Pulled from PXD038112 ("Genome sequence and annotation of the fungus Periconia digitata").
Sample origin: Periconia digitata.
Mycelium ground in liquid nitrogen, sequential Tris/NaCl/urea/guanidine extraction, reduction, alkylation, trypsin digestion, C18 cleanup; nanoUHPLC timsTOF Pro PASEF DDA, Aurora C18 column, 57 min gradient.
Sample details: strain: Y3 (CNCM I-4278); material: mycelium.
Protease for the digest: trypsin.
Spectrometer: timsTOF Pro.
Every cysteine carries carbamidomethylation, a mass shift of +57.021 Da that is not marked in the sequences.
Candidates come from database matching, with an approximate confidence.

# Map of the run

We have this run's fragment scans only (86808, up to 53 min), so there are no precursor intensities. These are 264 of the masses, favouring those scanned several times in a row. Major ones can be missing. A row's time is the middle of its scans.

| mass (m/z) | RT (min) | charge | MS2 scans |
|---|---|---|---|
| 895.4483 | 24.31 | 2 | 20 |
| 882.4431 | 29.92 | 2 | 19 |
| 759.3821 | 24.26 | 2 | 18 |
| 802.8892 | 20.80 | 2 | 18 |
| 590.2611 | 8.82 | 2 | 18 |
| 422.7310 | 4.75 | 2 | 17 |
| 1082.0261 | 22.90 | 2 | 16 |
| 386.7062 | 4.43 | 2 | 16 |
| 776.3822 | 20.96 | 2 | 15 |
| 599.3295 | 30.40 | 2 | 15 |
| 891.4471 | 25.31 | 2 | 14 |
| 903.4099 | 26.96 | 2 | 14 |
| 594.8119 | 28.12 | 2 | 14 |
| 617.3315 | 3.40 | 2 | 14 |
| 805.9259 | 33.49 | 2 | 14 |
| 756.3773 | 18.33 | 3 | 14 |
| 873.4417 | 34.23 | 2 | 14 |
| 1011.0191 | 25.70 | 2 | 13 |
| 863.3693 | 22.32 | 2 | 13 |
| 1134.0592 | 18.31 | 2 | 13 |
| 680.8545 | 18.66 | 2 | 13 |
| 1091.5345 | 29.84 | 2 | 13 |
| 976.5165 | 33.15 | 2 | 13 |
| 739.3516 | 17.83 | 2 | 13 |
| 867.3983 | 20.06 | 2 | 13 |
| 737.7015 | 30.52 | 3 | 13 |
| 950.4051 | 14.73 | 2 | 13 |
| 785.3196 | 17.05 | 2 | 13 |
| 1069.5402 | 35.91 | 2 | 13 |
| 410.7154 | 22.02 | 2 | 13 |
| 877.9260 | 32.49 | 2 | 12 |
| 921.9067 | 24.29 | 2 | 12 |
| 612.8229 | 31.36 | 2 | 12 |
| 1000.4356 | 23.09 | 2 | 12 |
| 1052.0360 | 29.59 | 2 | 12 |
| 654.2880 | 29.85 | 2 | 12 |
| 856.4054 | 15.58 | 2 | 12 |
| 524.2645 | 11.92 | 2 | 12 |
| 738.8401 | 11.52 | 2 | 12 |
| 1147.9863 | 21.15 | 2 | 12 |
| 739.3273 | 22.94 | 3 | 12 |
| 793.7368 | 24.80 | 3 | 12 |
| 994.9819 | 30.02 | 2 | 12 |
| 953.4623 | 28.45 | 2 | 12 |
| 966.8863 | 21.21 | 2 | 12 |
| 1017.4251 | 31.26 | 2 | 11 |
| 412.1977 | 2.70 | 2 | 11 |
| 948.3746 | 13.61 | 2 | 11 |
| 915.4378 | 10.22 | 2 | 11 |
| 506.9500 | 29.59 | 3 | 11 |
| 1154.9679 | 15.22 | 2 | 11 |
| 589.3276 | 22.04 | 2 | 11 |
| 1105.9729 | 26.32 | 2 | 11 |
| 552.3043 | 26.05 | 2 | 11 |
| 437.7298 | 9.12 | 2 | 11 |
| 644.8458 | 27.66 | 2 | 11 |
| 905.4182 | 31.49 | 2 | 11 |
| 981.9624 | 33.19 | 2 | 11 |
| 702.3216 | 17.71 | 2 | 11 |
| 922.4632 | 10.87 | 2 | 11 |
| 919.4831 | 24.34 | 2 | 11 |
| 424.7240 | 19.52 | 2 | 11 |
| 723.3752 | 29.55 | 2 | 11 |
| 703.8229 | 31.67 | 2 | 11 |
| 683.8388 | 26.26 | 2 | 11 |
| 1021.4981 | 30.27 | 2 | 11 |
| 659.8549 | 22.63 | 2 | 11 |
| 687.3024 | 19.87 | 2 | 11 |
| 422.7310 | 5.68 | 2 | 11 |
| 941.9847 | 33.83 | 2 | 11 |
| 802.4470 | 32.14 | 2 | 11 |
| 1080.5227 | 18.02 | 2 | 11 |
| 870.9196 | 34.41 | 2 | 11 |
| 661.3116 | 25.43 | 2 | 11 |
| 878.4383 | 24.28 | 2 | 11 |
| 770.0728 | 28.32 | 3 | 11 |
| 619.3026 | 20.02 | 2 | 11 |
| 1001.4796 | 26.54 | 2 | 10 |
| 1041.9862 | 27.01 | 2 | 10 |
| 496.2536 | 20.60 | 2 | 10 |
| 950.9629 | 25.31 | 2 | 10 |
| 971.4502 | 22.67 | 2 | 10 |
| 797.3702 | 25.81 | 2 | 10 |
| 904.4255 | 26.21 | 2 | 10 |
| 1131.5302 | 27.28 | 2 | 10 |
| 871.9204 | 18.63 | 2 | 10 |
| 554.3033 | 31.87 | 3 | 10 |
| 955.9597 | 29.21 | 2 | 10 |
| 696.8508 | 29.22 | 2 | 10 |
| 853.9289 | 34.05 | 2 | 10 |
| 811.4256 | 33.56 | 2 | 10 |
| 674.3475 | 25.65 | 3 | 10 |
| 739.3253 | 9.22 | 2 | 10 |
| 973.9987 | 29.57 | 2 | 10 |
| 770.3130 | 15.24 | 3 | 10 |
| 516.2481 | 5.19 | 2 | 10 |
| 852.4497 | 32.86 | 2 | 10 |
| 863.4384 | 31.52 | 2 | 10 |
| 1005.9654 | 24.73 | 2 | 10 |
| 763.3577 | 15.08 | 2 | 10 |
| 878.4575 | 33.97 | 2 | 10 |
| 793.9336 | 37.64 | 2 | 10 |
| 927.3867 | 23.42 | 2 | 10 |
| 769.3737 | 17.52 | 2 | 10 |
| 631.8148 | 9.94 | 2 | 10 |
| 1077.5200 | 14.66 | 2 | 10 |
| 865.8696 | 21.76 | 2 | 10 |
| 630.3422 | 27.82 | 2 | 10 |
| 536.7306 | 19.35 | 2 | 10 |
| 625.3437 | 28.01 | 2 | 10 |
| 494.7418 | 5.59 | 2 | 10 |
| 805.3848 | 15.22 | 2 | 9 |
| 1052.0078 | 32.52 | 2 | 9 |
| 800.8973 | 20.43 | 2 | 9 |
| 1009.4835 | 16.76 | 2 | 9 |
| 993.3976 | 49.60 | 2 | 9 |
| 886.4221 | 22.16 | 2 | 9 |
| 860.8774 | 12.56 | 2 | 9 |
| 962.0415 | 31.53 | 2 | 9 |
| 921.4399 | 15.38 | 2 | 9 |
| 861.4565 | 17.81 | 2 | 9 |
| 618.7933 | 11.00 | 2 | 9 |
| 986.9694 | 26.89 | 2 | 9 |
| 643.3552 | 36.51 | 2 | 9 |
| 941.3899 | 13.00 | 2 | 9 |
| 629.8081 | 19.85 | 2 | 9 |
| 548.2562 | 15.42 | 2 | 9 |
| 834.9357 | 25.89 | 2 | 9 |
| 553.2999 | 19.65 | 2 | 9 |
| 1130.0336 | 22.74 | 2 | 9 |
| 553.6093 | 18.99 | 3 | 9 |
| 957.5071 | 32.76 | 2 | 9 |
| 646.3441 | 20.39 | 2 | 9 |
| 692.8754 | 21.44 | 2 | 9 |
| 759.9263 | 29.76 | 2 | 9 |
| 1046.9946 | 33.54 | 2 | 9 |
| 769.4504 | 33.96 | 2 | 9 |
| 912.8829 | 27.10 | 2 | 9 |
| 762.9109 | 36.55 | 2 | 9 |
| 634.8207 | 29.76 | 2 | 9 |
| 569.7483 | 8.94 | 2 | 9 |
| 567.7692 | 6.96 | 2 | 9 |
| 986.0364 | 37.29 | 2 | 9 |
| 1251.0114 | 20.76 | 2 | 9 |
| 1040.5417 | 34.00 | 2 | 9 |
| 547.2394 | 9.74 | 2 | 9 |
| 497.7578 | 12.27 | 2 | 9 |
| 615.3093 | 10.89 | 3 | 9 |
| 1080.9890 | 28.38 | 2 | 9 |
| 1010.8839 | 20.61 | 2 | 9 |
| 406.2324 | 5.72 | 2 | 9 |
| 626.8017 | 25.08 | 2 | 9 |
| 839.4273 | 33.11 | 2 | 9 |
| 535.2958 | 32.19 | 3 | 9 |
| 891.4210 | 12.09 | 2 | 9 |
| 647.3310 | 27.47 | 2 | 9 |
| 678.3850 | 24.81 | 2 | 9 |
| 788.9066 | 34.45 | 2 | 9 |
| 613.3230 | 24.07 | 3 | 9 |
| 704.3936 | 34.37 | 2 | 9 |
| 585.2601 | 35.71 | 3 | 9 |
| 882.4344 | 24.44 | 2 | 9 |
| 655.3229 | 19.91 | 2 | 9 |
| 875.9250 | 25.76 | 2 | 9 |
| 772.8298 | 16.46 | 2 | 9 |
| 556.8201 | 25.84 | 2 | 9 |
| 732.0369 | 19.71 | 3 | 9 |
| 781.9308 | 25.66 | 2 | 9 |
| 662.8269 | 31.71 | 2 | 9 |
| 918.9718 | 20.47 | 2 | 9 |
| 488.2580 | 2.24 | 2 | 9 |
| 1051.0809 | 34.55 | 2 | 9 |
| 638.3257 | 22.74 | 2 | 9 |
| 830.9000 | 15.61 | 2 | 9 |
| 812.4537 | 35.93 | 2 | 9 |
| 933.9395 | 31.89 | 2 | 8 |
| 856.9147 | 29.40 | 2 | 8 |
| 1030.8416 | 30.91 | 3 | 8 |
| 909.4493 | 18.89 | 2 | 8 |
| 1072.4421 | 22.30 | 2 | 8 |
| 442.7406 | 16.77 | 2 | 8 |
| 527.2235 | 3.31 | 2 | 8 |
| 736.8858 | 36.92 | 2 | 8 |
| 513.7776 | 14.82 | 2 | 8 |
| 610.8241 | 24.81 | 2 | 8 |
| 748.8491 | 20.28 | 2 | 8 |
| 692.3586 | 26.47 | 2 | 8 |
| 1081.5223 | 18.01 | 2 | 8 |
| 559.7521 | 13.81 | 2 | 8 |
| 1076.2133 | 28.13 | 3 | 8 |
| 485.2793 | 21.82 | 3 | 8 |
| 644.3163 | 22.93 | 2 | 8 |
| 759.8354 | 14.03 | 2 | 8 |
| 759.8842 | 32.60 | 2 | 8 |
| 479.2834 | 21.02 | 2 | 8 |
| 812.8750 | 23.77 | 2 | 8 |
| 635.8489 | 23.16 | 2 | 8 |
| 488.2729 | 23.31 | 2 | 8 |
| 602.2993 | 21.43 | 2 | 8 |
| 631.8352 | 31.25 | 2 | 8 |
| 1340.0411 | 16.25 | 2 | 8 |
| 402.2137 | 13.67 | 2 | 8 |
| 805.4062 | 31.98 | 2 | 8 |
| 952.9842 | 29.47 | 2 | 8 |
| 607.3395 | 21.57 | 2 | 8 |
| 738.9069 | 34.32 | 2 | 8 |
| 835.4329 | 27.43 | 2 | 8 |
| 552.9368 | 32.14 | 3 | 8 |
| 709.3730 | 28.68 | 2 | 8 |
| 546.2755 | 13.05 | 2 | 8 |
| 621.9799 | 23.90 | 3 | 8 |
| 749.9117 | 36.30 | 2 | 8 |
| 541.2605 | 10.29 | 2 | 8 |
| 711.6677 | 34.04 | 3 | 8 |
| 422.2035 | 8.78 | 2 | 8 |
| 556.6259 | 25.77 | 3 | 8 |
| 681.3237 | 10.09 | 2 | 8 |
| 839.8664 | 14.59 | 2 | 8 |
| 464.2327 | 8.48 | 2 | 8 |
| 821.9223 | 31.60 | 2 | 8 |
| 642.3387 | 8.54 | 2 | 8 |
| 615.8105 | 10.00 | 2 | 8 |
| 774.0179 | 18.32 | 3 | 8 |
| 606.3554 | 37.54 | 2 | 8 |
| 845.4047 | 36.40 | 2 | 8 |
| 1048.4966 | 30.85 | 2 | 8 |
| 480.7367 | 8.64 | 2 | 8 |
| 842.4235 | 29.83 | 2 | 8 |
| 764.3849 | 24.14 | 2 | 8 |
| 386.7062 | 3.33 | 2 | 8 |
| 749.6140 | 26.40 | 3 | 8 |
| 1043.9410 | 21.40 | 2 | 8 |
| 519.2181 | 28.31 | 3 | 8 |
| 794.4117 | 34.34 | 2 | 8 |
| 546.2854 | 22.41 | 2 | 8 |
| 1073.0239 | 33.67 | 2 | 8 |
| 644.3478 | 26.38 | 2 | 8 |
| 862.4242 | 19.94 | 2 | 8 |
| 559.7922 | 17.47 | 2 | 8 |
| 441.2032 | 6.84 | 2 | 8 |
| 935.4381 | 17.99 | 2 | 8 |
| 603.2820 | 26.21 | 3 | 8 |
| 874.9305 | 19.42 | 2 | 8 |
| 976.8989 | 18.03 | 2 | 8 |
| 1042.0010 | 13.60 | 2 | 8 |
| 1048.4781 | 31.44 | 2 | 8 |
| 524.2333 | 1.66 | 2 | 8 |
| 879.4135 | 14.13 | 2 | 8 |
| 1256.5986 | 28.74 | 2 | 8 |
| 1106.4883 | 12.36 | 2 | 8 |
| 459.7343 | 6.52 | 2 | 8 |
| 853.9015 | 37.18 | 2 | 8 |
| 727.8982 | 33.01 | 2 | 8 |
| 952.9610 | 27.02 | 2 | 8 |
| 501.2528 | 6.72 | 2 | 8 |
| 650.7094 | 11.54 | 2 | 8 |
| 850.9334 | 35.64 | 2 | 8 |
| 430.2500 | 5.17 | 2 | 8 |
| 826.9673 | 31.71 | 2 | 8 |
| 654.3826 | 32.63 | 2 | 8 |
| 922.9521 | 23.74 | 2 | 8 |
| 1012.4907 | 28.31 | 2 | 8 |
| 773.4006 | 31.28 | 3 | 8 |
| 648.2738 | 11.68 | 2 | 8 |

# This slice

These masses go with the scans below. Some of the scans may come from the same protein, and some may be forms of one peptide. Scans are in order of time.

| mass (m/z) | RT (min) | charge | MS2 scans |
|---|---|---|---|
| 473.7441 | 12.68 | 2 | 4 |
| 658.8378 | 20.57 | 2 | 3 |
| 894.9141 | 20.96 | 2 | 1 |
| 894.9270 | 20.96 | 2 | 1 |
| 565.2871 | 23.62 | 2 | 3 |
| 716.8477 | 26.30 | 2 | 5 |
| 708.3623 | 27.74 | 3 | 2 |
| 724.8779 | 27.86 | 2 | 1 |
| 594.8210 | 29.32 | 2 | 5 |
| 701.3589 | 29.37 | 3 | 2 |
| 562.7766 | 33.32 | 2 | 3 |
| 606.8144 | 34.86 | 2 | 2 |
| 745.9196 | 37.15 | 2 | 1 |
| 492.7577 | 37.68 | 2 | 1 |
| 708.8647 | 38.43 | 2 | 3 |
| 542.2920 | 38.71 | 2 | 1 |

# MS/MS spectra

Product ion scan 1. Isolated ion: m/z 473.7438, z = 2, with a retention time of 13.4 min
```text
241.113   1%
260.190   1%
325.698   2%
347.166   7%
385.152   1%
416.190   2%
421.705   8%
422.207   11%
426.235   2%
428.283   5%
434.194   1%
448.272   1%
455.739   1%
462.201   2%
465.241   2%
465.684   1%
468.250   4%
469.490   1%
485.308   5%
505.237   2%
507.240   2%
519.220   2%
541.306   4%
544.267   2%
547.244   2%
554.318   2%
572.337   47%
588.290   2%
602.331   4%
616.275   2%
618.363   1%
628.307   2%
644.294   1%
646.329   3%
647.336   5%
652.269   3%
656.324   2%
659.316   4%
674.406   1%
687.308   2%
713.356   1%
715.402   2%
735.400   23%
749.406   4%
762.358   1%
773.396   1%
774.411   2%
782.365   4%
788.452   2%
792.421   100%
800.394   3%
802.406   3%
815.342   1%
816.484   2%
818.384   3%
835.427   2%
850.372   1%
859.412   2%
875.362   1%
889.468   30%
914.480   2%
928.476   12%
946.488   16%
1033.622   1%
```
Best hit: GPGYSGPALK, 90%
From: FAD-binding PCMH-type domain-containing protein (PDIGIT_LOCUS177, A0A9W4U3T6)
Fragment matches: 428.28 = y(4) | 462.20 = b(5) | 465.24 = prec-17^2 | 485.31 = y(5) | 519.22 = b(6) | 572.34 = y(6) | 616.28 = b(7) | 659.32 = a(8) | 687.31 = b(8) | 735.40 = y(7) | 774.41 = y(8)-18 | 792.42 = y(8) | 800.39 = b(9) | 889.47 = y(9)

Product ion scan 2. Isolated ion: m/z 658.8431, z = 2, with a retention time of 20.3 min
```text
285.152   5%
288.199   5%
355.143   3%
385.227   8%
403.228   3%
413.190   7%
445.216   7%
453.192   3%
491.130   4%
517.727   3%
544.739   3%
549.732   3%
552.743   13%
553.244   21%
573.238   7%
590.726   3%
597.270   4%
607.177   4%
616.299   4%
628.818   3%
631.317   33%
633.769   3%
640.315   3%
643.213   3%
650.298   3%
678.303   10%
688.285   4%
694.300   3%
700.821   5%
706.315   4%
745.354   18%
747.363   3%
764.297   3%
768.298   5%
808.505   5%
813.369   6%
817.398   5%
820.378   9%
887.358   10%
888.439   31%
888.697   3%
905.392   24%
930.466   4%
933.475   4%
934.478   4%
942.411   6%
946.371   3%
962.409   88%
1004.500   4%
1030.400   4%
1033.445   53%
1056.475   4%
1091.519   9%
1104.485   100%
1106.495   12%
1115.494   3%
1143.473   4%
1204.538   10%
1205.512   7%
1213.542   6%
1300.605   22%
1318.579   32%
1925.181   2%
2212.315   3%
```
Best hit: none found

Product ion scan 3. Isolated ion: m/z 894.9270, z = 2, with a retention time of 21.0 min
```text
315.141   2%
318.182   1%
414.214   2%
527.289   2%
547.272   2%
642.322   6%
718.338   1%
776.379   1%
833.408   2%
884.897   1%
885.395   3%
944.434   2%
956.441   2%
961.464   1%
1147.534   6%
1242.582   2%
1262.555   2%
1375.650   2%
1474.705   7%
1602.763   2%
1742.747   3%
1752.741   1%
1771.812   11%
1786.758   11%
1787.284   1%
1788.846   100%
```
Best hit: WQVLDGEQGTQTQNGK, 99%
From: FAD-binding PCMH-type domain-containing protein (PDIGIT_LOCUS177, A0A9W4U3T6)
Fragment matches: 315.14 = b(2) | 318.18 = y(3) | 414.21 = b(3) | 527.29 = b(4) | 642.32 = b(5) | 776.38 = y(7) | 833.41 = y(8) | 944.43 = y(9)-17 | 956.44 = b(8) | 961.46 = y(9) | 1147.53 = y(11) | 1242.58 = b(11) | 1262.56 = y(12) | 1375.65 = y(13) | 1474.71 = y(14) | 1602.76 = y(15) | 1788.85 = prec

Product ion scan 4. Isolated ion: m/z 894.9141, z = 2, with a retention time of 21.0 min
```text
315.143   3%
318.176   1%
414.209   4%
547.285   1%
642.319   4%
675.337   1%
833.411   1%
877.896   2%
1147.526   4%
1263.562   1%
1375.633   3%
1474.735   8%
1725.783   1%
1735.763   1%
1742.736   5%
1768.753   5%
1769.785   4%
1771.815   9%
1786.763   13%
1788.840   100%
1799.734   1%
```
The same precursor as scan 3 and at about the same time. Recurring here: scan 3's b(2), b(3), b(5), y(3), y(8), y(11) and y(13).
Best hit: WQVLDGEQGTQTQNGK, 90%
From: FAD-binding PCMH-type domain-containing protein (PDIGIT_LOCUS177, A0A9W4U3T6)
Fragment matches: 315.14 = b(2) | 318.18 = y(3) | 414.21 = b(3) | 547.29 = y(5) | 642.32 = b(5) | 675.34 = y(6) | 833.41 = y(8) | 1147.53 = y(11) | 1375.63 = y(13) | 1788.84 = prec

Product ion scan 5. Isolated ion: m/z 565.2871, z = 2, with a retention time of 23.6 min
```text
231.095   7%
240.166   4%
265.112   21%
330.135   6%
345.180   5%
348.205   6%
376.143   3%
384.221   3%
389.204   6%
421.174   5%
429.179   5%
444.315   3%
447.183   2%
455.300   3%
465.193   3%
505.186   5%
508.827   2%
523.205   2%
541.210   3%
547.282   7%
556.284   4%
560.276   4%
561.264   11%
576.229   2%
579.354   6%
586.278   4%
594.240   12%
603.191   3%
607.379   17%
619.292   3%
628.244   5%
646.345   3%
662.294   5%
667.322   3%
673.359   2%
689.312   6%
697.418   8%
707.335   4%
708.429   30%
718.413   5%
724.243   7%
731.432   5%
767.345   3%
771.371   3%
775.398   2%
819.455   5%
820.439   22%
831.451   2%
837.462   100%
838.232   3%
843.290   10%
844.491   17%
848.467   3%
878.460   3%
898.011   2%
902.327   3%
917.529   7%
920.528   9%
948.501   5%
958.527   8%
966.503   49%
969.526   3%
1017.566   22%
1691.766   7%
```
Best hit: YEETYALIK, 99%
From: FAD-binding PCMH-type domain-containing protein (PDIGIT_LOCUS177, A0A9W4U3T6)
Fragment matches: 231.10 = internal ET | 265.11 = a(2) | 444.32 = y(4) | 465.19 = internal ETYA | 505.19 = b(4)-18 | 523.21 = b(4) | 556.28 = prec-18^2 | 607.38 = y(5) | 708.43 = y(6) | 819.46 = y(7)-18 | 820.44 = y(7)-17 | 837.46 = y(7) | 948.50 = y(8)-18 | 966.50 = y(8)

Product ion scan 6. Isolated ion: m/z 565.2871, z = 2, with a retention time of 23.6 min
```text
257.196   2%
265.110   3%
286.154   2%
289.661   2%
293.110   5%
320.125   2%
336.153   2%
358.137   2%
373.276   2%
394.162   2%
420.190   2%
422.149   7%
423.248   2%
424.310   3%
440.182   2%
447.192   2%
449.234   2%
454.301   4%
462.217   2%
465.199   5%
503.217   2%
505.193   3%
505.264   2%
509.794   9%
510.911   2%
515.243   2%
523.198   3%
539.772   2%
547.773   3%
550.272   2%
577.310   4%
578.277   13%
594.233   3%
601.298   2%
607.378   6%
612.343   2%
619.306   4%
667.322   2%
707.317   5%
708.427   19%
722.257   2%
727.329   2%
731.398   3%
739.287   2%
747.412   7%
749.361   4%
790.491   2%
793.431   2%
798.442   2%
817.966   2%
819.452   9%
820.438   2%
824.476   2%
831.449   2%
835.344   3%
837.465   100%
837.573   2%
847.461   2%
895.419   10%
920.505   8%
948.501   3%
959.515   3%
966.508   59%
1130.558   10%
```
Same precursor as scan 5 and at about the same time. The peaks in common include scan 5's b(4), y(5), y(6), y(7) and y(8).
Best hit: YEETYALIK, 99%
From: FAD-binding PCMH-type domain-containing protein (PDIGIT_LOCUS177, A0A9W4U3T6)
Fragment matches: 293.11 = b(2) | 336.15 = internal TYA | 373.28 = y(3) | 394.16 = a(3) | 422.15 = b(3) | 449.23 = internal TYAL | 505.19 = b(4)-18 | 523.20 = b(4) | 607.38 = y(5) | 708.43 = y(6) | 739.29 = b(6)-18 | 819.45 = y(7)-18 | 820.44 = y(7)-17 | 837.47 = y(7) | 948.50 = y(8)-18 | 966.51 = y(8)

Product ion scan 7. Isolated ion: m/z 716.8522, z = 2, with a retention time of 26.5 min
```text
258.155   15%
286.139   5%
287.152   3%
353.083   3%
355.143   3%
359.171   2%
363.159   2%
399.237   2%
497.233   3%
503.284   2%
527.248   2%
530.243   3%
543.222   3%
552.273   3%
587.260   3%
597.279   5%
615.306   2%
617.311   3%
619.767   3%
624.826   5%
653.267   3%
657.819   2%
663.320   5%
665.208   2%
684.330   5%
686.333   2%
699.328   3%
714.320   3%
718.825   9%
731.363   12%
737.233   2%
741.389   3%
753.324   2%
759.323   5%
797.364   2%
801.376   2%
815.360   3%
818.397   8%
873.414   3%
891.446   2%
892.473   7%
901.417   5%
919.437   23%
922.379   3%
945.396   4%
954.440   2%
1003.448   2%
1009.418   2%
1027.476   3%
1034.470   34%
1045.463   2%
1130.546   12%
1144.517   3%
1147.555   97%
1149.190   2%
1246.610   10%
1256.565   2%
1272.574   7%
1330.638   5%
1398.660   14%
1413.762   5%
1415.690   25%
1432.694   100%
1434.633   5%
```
Best hit: WVLDTSNNNLEK, 99%
From: FAD-binding PCMH-type domain-containing protein (PDIGIT_LOCUS177, A0A9W4U3T6)
Fragment matches: 258.16 = a(2) | 399.24 = b(3) | 503.28 = y(4) | 615.31 = b(5) | 684.33 = b(6)-18 | 731.36 = y(6) | 801.38 = y(7)-17 | 818.40 = y(7) | 919.44 = y(8) | 1034.47 = y(9) | 1147.56 = y(10) | 1246.61 = y(11) | 1432.69 = prec

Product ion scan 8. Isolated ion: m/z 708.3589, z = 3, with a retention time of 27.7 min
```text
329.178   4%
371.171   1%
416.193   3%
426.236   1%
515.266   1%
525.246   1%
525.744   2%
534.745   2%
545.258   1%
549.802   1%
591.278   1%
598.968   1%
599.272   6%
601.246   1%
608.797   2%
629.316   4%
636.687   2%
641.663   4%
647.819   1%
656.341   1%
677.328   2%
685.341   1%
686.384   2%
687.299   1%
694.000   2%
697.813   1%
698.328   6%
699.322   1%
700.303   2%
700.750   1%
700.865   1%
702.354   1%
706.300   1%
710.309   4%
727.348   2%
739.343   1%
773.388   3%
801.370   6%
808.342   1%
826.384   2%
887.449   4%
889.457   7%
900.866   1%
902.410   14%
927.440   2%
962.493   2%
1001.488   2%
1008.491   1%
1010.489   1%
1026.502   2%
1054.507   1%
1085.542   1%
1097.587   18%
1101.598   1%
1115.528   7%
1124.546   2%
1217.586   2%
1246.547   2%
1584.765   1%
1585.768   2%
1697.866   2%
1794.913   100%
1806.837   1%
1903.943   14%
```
Best hit: SLQPLDGTDVPLNSSTHTLK, 90%
From: Coatomer subunit gamma (PDIGIT_LOCUS10839, A0A9W4ULW2)
Fragment matches: 329.18 = b(3) | 426.24 = b(4) | 641.66 = y(18)^3 | 647.82 = y(12)-17^2 | 656.34 = y(12)^2 | 686.38 = y(6) | 702.35 = prec-18^3 | 887.45 = y(8) | 889.46 = y(17)-17^2 | 927.44 = b(9) | 1008.49 = b(10)-18 | 1026.50 = b(10) | 1097.59 = y(10) | 1584.77 = y(15) | 1585.77 = y(15)+i | 1697.87 = y(16) | 1794.91 = y(17)

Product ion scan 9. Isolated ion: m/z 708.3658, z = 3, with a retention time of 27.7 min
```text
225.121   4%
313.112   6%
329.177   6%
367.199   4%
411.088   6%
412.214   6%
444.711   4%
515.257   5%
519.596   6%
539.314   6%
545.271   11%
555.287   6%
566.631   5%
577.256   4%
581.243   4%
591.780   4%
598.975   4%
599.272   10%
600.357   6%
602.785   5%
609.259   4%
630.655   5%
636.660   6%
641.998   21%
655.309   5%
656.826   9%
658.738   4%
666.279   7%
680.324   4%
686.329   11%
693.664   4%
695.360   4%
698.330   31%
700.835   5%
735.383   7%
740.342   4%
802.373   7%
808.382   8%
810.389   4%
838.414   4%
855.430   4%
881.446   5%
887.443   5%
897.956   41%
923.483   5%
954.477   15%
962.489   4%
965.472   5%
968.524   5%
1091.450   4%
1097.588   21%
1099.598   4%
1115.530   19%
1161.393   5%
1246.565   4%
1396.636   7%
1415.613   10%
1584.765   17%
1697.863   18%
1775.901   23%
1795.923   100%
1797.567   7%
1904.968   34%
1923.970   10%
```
The same precursor as scan 8 and at about the same time. The peaks in common include scan 8's b(3), y(8), y(10), y(15) and y(16).
Best hit: SLQPLDGTDVPLNSSTHTLK, 90%
From: Coatomer subunit gamma (PDIGIT_LOCUS10839, A0A9W4ULW2)
Fragment matches: 329.18 = b(3) | 412.21 = internal PLNS | 539.31 = b(5) | 598.98 = y(17)^3 | 735.38 = y(14)^2 | 887.44 = y(8) | 897.96 = y(17)^2 | 1097.59 = y(10) | 1584.77 = y(15) | 1697.86 = y(16) | 1904.97 = y(18)-18

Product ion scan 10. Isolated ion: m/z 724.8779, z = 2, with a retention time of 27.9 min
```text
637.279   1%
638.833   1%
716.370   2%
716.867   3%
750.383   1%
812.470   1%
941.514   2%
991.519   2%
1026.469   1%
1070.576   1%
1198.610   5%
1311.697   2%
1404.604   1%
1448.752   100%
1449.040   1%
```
Best hit: HLQEEILQPWR, 90%
From: FAD-binding PCMH-type domain-containing protein (PDIGIT_LOCUS177, A0A9W4U3T6)
Fragment matches: 637.28 = b(5) | 716.37 = prec-17^2 | 716.87 = prec-17^2+i | 750.38 = b(6) | 812.47 = y(6) | 941.51 = y(7) | 991.52 = b(8) | 1070.58 = y(8) | 1198.61 = y(9) | 1311.70 = y(10) | 1448.75 = prec

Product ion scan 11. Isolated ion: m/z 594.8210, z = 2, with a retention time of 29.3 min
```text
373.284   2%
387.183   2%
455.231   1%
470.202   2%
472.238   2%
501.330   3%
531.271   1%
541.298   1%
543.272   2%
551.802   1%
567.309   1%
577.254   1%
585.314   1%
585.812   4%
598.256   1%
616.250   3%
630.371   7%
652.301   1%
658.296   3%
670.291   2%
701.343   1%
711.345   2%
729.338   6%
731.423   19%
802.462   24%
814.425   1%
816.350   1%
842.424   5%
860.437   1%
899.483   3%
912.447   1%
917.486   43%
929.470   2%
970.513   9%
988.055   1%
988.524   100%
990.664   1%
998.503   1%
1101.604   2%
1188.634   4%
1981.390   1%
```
Best hit: SIADATEQLIK, 99%
From: Coatomer subunit gamma (PDIGIT_LOCUS10839, A0A9W4ULW2)
Fragment matches: 373.28 = y(3) | 387.18 = b(4) | 472.24 = internal TEQL | 501.33 = y(4) | 585.81 = prec-18^2 | 630.37 = y(5) | 670.29 = b(7)-18 | 731.42 = y(6) | 802.46 = y(7) | 899.48 = y(8)-18 | 917.49 = y(8) | 970.51 = y(9)-18 | 988.52 = y(9) | 1101.60 = y(10) | 1188.63 = prec

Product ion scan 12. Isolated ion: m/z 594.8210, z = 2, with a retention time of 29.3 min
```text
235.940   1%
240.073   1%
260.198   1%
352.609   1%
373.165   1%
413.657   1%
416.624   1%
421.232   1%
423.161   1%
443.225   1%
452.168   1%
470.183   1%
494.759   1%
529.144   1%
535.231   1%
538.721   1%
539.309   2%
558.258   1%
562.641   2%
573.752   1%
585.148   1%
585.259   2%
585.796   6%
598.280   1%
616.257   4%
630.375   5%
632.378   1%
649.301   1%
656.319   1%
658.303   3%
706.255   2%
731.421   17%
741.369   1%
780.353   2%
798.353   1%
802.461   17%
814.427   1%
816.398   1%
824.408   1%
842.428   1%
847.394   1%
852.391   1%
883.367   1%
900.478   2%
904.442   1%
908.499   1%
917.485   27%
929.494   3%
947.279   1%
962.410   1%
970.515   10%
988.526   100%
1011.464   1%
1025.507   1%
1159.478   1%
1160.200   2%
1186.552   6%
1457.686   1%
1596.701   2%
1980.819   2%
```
The same precursor as scan 11 and at about the same time. Shared peaks include that scan's y(5), y(6), y(7), y(8) and y(9).
Best hit: SIADATEQLIK, 99%
From: Coatomer subunit gamma (PDIGIT_LOCUS10839, A0A9W4ULW2)
Fragment matches: 260.20 = y(2) | 494.76 = y(9)^2 | 630.38 = y(5) | 731.42 = y(6) | 798.35 = b(8)-18 | 802.46 = y(7) | 917.49 = y(8) | 970.52 = y(9)-18 | 988.53 = y(9) | 1025.51 = b(10)-17

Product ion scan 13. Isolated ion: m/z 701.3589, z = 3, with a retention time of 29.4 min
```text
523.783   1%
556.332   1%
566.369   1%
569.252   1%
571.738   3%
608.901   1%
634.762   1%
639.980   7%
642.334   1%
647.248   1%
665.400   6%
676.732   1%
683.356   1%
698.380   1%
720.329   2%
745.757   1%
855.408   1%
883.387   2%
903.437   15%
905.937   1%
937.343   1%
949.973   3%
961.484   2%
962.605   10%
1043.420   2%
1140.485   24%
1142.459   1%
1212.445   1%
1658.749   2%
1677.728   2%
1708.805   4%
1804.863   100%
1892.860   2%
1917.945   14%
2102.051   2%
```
Best hit: ALIPTKPLGAPCYDSQWGK, 90%
From: FAD-binding PCMH-type domain-containing protein (PDIGIT_LOCUS177, A0A9W4U3T6)
Fragment matches: 683.36 = b(13)-17^2 | 720.33 = y(6) | 883.39 = y(7) | 949.97 = b(17)^2 | 962.61 = b(10) | 1043.42 = y(8) | 1804.86 = y(16) | 1917.95 = y(17)

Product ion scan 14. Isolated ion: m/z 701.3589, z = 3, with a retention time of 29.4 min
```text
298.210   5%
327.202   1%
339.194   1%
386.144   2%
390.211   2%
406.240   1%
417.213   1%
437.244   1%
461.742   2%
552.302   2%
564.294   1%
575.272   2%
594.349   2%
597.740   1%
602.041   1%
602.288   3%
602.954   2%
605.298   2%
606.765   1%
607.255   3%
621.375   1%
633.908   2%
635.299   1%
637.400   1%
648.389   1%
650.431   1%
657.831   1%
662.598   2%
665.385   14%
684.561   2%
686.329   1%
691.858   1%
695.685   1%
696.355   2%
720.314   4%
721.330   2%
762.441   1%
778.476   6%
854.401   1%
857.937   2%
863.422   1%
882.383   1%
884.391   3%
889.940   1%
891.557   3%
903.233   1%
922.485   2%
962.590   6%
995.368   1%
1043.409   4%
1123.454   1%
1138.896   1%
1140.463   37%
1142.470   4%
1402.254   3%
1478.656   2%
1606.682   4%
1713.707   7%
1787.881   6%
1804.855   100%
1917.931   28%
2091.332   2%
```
The same precursor as scan 13 and at about the same time. The peaks in common include scan 13's b(10), y(8), y(16) and y(17).
Best hit: ALIPTKPLGAPCYDSQWGK, 99%
From: FAD-binding PCMH-type domain-containing protein (PDIGIT_LOCUS177, A0A9W4U3T6)
Fragment matches: 298.21 = b(3) | 386.14 = internal GAPC | 390.21 = y(3) | 597.74 = y(10)-17^2 | 602.29 = y(16)^3 | 605.30 = y(5) | 695.69 = prec-17^3 | 854.40 = y(15)^2 | 891.56 = b(9) | 962.59 = b(10) | 1043.41 = y(8) | 1140.46 = y(9) | 1478.66 = y(13) | 1804.86 = y(16) | 1917.93 = y(17)

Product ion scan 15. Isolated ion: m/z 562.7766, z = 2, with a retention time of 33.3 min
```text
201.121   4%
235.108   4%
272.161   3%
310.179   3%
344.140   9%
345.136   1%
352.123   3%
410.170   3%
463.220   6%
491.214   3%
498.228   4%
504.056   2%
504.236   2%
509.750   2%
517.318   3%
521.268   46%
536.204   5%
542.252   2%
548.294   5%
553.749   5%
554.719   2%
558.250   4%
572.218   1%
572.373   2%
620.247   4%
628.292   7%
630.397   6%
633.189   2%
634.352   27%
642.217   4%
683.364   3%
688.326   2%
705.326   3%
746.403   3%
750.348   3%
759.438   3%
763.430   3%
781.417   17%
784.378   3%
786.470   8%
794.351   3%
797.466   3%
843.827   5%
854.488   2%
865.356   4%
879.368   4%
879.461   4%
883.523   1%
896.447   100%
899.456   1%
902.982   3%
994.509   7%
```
Best hit: DIDFLPNYK, 99%
From: FAD-binding PCMH-type domain-containing protein (PDIGIT_LOCUS177, A0A9W4U3T6)
Fragment matches: 201.12 = a(2) | 310.18 = y(2) | 344.14 = b(3) | 491.21 = b(4) | 504.24 = y(4)-17 | 521.27 = y(4) | 634.35 = y(5) | 781.42 = y(6) | 896.45 = y(7)

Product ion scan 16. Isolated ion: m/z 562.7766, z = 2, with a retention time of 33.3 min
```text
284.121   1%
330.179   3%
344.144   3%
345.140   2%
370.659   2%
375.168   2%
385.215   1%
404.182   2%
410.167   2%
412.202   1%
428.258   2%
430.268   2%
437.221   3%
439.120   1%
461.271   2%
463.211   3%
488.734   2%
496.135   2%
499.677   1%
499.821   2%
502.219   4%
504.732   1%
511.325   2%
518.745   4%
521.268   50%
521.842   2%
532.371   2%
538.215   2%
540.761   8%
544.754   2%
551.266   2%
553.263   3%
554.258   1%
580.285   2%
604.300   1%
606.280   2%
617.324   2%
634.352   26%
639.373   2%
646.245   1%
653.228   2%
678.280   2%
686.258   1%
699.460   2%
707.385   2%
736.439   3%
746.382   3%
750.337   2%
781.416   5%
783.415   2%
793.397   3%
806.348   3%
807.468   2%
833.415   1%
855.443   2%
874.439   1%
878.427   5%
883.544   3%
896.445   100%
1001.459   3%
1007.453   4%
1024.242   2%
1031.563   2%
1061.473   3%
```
Same precursor as scan 15 and at about the same time. The peaks in common include that scan's b(3), y(4), y(5), y(6) and y(7).
Best hit: DIDFLPNYK, 99%
From: FAD-binding PCMH-type domain-containing protein (PDIGIT_LOCUS177, A0A9W4U3T6)
Fragment matches: 344.14 = b(3) | 521.27 = y(4) | 604.30 = b(5) | 617.32 = y(5)-17 | 634.35 = y(5) | 781.42 = y(6) | 878.43 = y(7)-18 | 896.45 = y(7)

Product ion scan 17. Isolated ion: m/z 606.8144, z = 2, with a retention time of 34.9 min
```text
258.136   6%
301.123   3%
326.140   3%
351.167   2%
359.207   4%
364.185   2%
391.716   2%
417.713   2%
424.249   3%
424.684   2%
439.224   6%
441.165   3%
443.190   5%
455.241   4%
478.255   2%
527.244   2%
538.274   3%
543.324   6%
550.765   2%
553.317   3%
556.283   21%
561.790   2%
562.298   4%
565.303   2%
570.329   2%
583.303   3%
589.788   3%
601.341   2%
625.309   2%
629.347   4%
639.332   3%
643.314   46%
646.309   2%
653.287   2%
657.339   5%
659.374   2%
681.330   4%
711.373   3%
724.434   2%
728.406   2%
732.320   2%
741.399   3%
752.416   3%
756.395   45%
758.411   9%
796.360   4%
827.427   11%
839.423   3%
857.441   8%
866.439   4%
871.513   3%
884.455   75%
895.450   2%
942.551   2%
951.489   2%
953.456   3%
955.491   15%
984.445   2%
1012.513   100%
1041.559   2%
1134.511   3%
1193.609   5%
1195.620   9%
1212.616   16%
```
Best hit: SLGAGALSLWTH, 95%
From: FAD-binding PCMH-type domain-containing protein (PDIGIT_LOCUS177, A0A9W4U3T6)
Fragment matches: 439.22 = b(6)-18 | 538.27 = y(4)-18 | 556.28 = y(4) | 625.31 = y(5)-18 | 643.31 = y(5) | 756.40 = y(6) | 827.43 = y(7) | 866.44 = y(8)-18 | 884.46 = y(8) | 955.49 = y(9) | 1012.51 = y(10)

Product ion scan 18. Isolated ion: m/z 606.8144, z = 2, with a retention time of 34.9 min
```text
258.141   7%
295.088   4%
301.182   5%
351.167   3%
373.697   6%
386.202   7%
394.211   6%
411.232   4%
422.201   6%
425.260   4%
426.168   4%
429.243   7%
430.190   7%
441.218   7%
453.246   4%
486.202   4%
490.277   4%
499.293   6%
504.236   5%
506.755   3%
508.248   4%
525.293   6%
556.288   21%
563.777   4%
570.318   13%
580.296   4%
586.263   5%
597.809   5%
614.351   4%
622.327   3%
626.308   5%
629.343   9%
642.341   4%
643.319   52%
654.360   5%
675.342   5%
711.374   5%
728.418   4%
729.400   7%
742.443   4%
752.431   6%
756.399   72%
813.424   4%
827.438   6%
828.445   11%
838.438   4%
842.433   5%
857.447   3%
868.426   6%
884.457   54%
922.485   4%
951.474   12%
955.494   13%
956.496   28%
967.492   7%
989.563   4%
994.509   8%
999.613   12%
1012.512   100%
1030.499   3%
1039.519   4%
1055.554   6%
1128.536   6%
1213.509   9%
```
The same precursor as scan 17 and at about the same time. Recurring here: scan 17's y(4), y(5), y(6), y(7), y(8), y(9) and y(10).
Best hit: SLGAGALSLWTH, 95%
From: FAD-binding PCMH-type domain-containing protein (PDIGIT_LOCUS177, A0A9W4U3T6)
Fragment matches: 258.14 = b(3) | 386.20 = b(5) | 506.76 = y(10)^2 | 556.29 = y(4) | 570.32 = b(7) | 597.81 = prec-18^2 | 643.32 = y(5) | 752.43 = b(9)-18 | 756.40 = y(6) | 827.44 = y(7) | 884.46 = y(8) | 955.49 = y(9) | 994.51 = y(10)-18 | 1012.51 = y(10)

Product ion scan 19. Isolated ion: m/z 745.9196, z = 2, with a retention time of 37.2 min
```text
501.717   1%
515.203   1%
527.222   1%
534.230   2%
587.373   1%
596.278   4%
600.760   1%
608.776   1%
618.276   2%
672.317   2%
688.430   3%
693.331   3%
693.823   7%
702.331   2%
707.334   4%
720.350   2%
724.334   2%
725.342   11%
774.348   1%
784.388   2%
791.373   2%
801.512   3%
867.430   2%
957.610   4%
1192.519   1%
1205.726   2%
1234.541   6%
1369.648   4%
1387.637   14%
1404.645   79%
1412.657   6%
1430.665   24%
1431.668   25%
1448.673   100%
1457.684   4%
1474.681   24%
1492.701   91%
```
Best hit: GGGGGTFGVITSVIIR, 90%
From: FAD-binding PCMH-type domain-containing protein (PDIGIT_LOCUS177, A0A9W4U3T6)
Fragment matches: 534.23 = b(7) | 672.32 = b(9)-18 | 688.43 = y(6) | 801.51 = y(7) | 957.61 = y(9) | 1205.73 = y(11)

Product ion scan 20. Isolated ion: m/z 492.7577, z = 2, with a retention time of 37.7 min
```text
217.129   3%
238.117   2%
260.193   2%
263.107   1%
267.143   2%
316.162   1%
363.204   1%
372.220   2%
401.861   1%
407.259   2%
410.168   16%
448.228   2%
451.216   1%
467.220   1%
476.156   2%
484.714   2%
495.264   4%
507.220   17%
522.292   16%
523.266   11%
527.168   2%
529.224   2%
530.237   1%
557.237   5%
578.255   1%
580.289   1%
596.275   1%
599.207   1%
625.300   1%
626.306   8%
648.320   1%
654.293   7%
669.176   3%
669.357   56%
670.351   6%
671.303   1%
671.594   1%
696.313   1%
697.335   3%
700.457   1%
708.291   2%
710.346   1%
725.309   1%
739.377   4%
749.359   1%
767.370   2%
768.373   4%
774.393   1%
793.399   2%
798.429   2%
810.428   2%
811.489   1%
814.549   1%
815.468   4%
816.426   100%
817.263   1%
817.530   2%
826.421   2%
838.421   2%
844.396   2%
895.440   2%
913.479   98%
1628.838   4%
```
Best hit: APFFDFLK, 99%
From: FAD-binding PCMH-type domain-containing protein (PDIGIT_LOCUS177, A0A9W4U3T6)
Fragment matches: 260.19 = y(2) | 316.16 = b(3) | 407.26 = y(3) | 410.17 = internal FFD | 448.23 = y(7)-18^2 | 507.22 = internal PFFD | 522.29 = y(4) | 557.24 = internal FFDF | 578.26 = b(5) | 654.29 = internal PFFDF | 669.36 = y(5) | 767.37 = internal PFFDFL | 798.43 = y(6)-18 | 816.43 = y(6) | 838.42 = b(7) | 913.48 = y(7)

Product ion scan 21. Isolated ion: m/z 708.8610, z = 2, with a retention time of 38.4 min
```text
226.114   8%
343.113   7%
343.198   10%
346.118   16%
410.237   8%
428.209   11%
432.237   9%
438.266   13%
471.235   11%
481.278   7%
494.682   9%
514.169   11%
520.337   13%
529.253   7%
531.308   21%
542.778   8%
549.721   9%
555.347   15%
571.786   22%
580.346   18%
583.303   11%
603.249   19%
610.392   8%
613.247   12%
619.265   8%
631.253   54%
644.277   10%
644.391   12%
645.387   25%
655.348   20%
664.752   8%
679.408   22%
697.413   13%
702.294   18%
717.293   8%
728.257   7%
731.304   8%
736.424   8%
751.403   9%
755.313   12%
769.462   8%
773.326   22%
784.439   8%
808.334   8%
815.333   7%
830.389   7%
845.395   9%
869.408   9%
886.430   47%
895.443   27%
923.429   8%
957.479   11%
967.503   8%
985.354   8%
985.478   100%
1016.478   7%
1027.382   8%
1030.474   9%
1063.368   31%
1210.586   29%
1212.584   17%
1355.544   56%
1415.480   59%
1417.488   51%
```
Best hit: SEEEGVAALVVGSVA, 90%
From: Coatomer subunit gamma (PDIGIT_LOCUS10839, A0A9W4ULW2)
Fragment matches: 343.20 = internal VVGS | 346.12 = b(3) | 432.24 = y(5) | 514.17 = b(5)-18 | 531.31 = y(6) | 613.25 = b(6)-18 | 631.25 = b(6) | 644.39 = y(7) | 697.41 = y(8)-18 | 702.29 = b(7) | 755.31 = b(8)-18 | 773.33 = b(8) | 886.43 = b(9) | 957.48 = a(10) | 985.48 = b(10) | 1210.59 = b(13)-18

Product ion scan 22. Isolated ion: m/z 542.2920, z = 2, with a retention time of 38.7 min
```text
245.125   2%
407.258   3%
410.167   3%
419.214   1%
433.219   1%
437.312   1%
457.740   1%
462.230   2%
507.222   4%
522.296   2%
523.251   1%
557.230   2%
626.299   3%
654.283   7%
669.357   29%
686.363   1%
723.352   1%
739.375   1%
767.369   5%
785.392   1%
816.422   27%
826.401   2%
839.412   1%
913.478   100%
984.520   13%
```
Relative to scan 20, this peptide measures about 99.07 Da heavier. Shared peaks include that scan's y(3), y(4), y(5), y(6) and y(7).
Best hit: VAPFFDFLK, 99%
From: FAD-binding PCMH-type domain-containing protein (PDIGIT_LOCUS177, A0A9W4U3T6)
Fragment matches: 245.13 = internal PF | 407.26 = y(3) | 410.17 = internal FFD | 507.22 = internal PFFD | 522.30 = y(4) | 523.25 = internal FDFL | 669.36 = y(5) | 767.37 = internal PFFDFL | 816.42 = y(6) | 913.48 = y(7) | 984.52 = y(8)

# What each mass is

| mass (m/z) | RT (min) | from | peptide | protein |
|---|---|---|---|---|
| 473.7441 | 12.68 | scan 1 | GPGYSGPALK | FAD-binding PCMH-type domain-containing protein (A0A9W4U3T6) |
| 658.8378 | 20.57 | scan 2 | not assigned | - |
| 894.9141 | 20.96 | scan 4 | WQVLDGEQGTQTQNGK | FAD-binding PCMH-type domain-containing protein (A0A9W4U3T6) |
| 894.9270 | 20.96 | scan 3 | WQVLDGEQGTQTQNGK | FAD-binding PCMH-type domain-containing protein (A0A9W4U3T6) |
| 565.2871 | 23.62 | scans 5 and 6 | YEETYALIK | FAD-binding PCMH-type domain-containing protein (A0A9W4U3T6) |
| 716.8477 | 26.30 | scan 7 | WVLDTSNNNLEK | FAD-binding PCMH-type domain-containing protein (A0A9W4U3T6) |
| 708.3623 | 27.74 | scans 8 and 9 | SLQPLDGTDVPLNSSTHTLK | Coatomer subunit gamma (A0A9W4ULW2) |
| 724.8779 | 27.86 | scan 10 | HLQEEILQPWR | FAD-binding PCMH-type domain-containing protein (A0A9W4U3T6) |
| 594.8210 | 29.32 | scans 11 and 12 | SIADATEQLIK | Coatomer subunit gamma (A0A9W4ULW2) |
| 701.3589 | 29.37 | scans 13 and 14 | ALIPTKPLGAPCYDSQWGK | FAD-binding PCMH-type domain-containing protein (A0A9W4U3T6) |
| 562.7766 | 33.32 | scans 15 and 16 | DIDFLPNYK | FAD-binding PCMH-type domain-containing protein (A0A9W4U3T6) |
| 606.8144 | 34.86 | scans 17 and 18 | SLGAGALSLWTH | FAD-binding PCMH-type domain-containing protein (A0A9W4U3T6) |
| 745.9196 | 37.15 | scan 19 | GGGGGTFGVITSVIIR | FAD-binding PCMH-type domain-containing protein (A0A9W4U3T6) |
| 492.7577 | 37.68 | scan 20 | APFFDFLK | FAD-binding PCMH-type domain-containing protein (A0A9W4U3T6) |
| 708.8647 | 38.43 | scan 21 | SEEEGVAALVVGSVA | Coatomer subunit gamma (A0A9W4ULW2) |
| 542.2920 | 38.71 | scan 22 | VAPFFDFLK | FAD-binding PCMH-type domain-containing protein (A0A9W4U3T6) |

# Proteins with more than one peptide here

- Scans 1, 3, 4, 5, 6, 7, 10, 13, 14, 15, 16, 17, 18, 19, 20 and 22: 11 peptides of FAD-binding PCMH-type domain-containing protein (PDIGIT_LOCUS177, A0A9W4U3T6). These scans cover residues 125-143, 235-246, 250-268, 352-367, 379-390, 441-449, 503-511, 574-584 and 643-658 of its 662 residues.
- Scans 8, 9, 11, 12 and 21: 3 peptides of Coatomer subunit gamma (PDIGIT_LOCUS10839, A0A9W4ULW2). These scans cover residues 836-846, 849-868 and 901-915 of its 915 residues.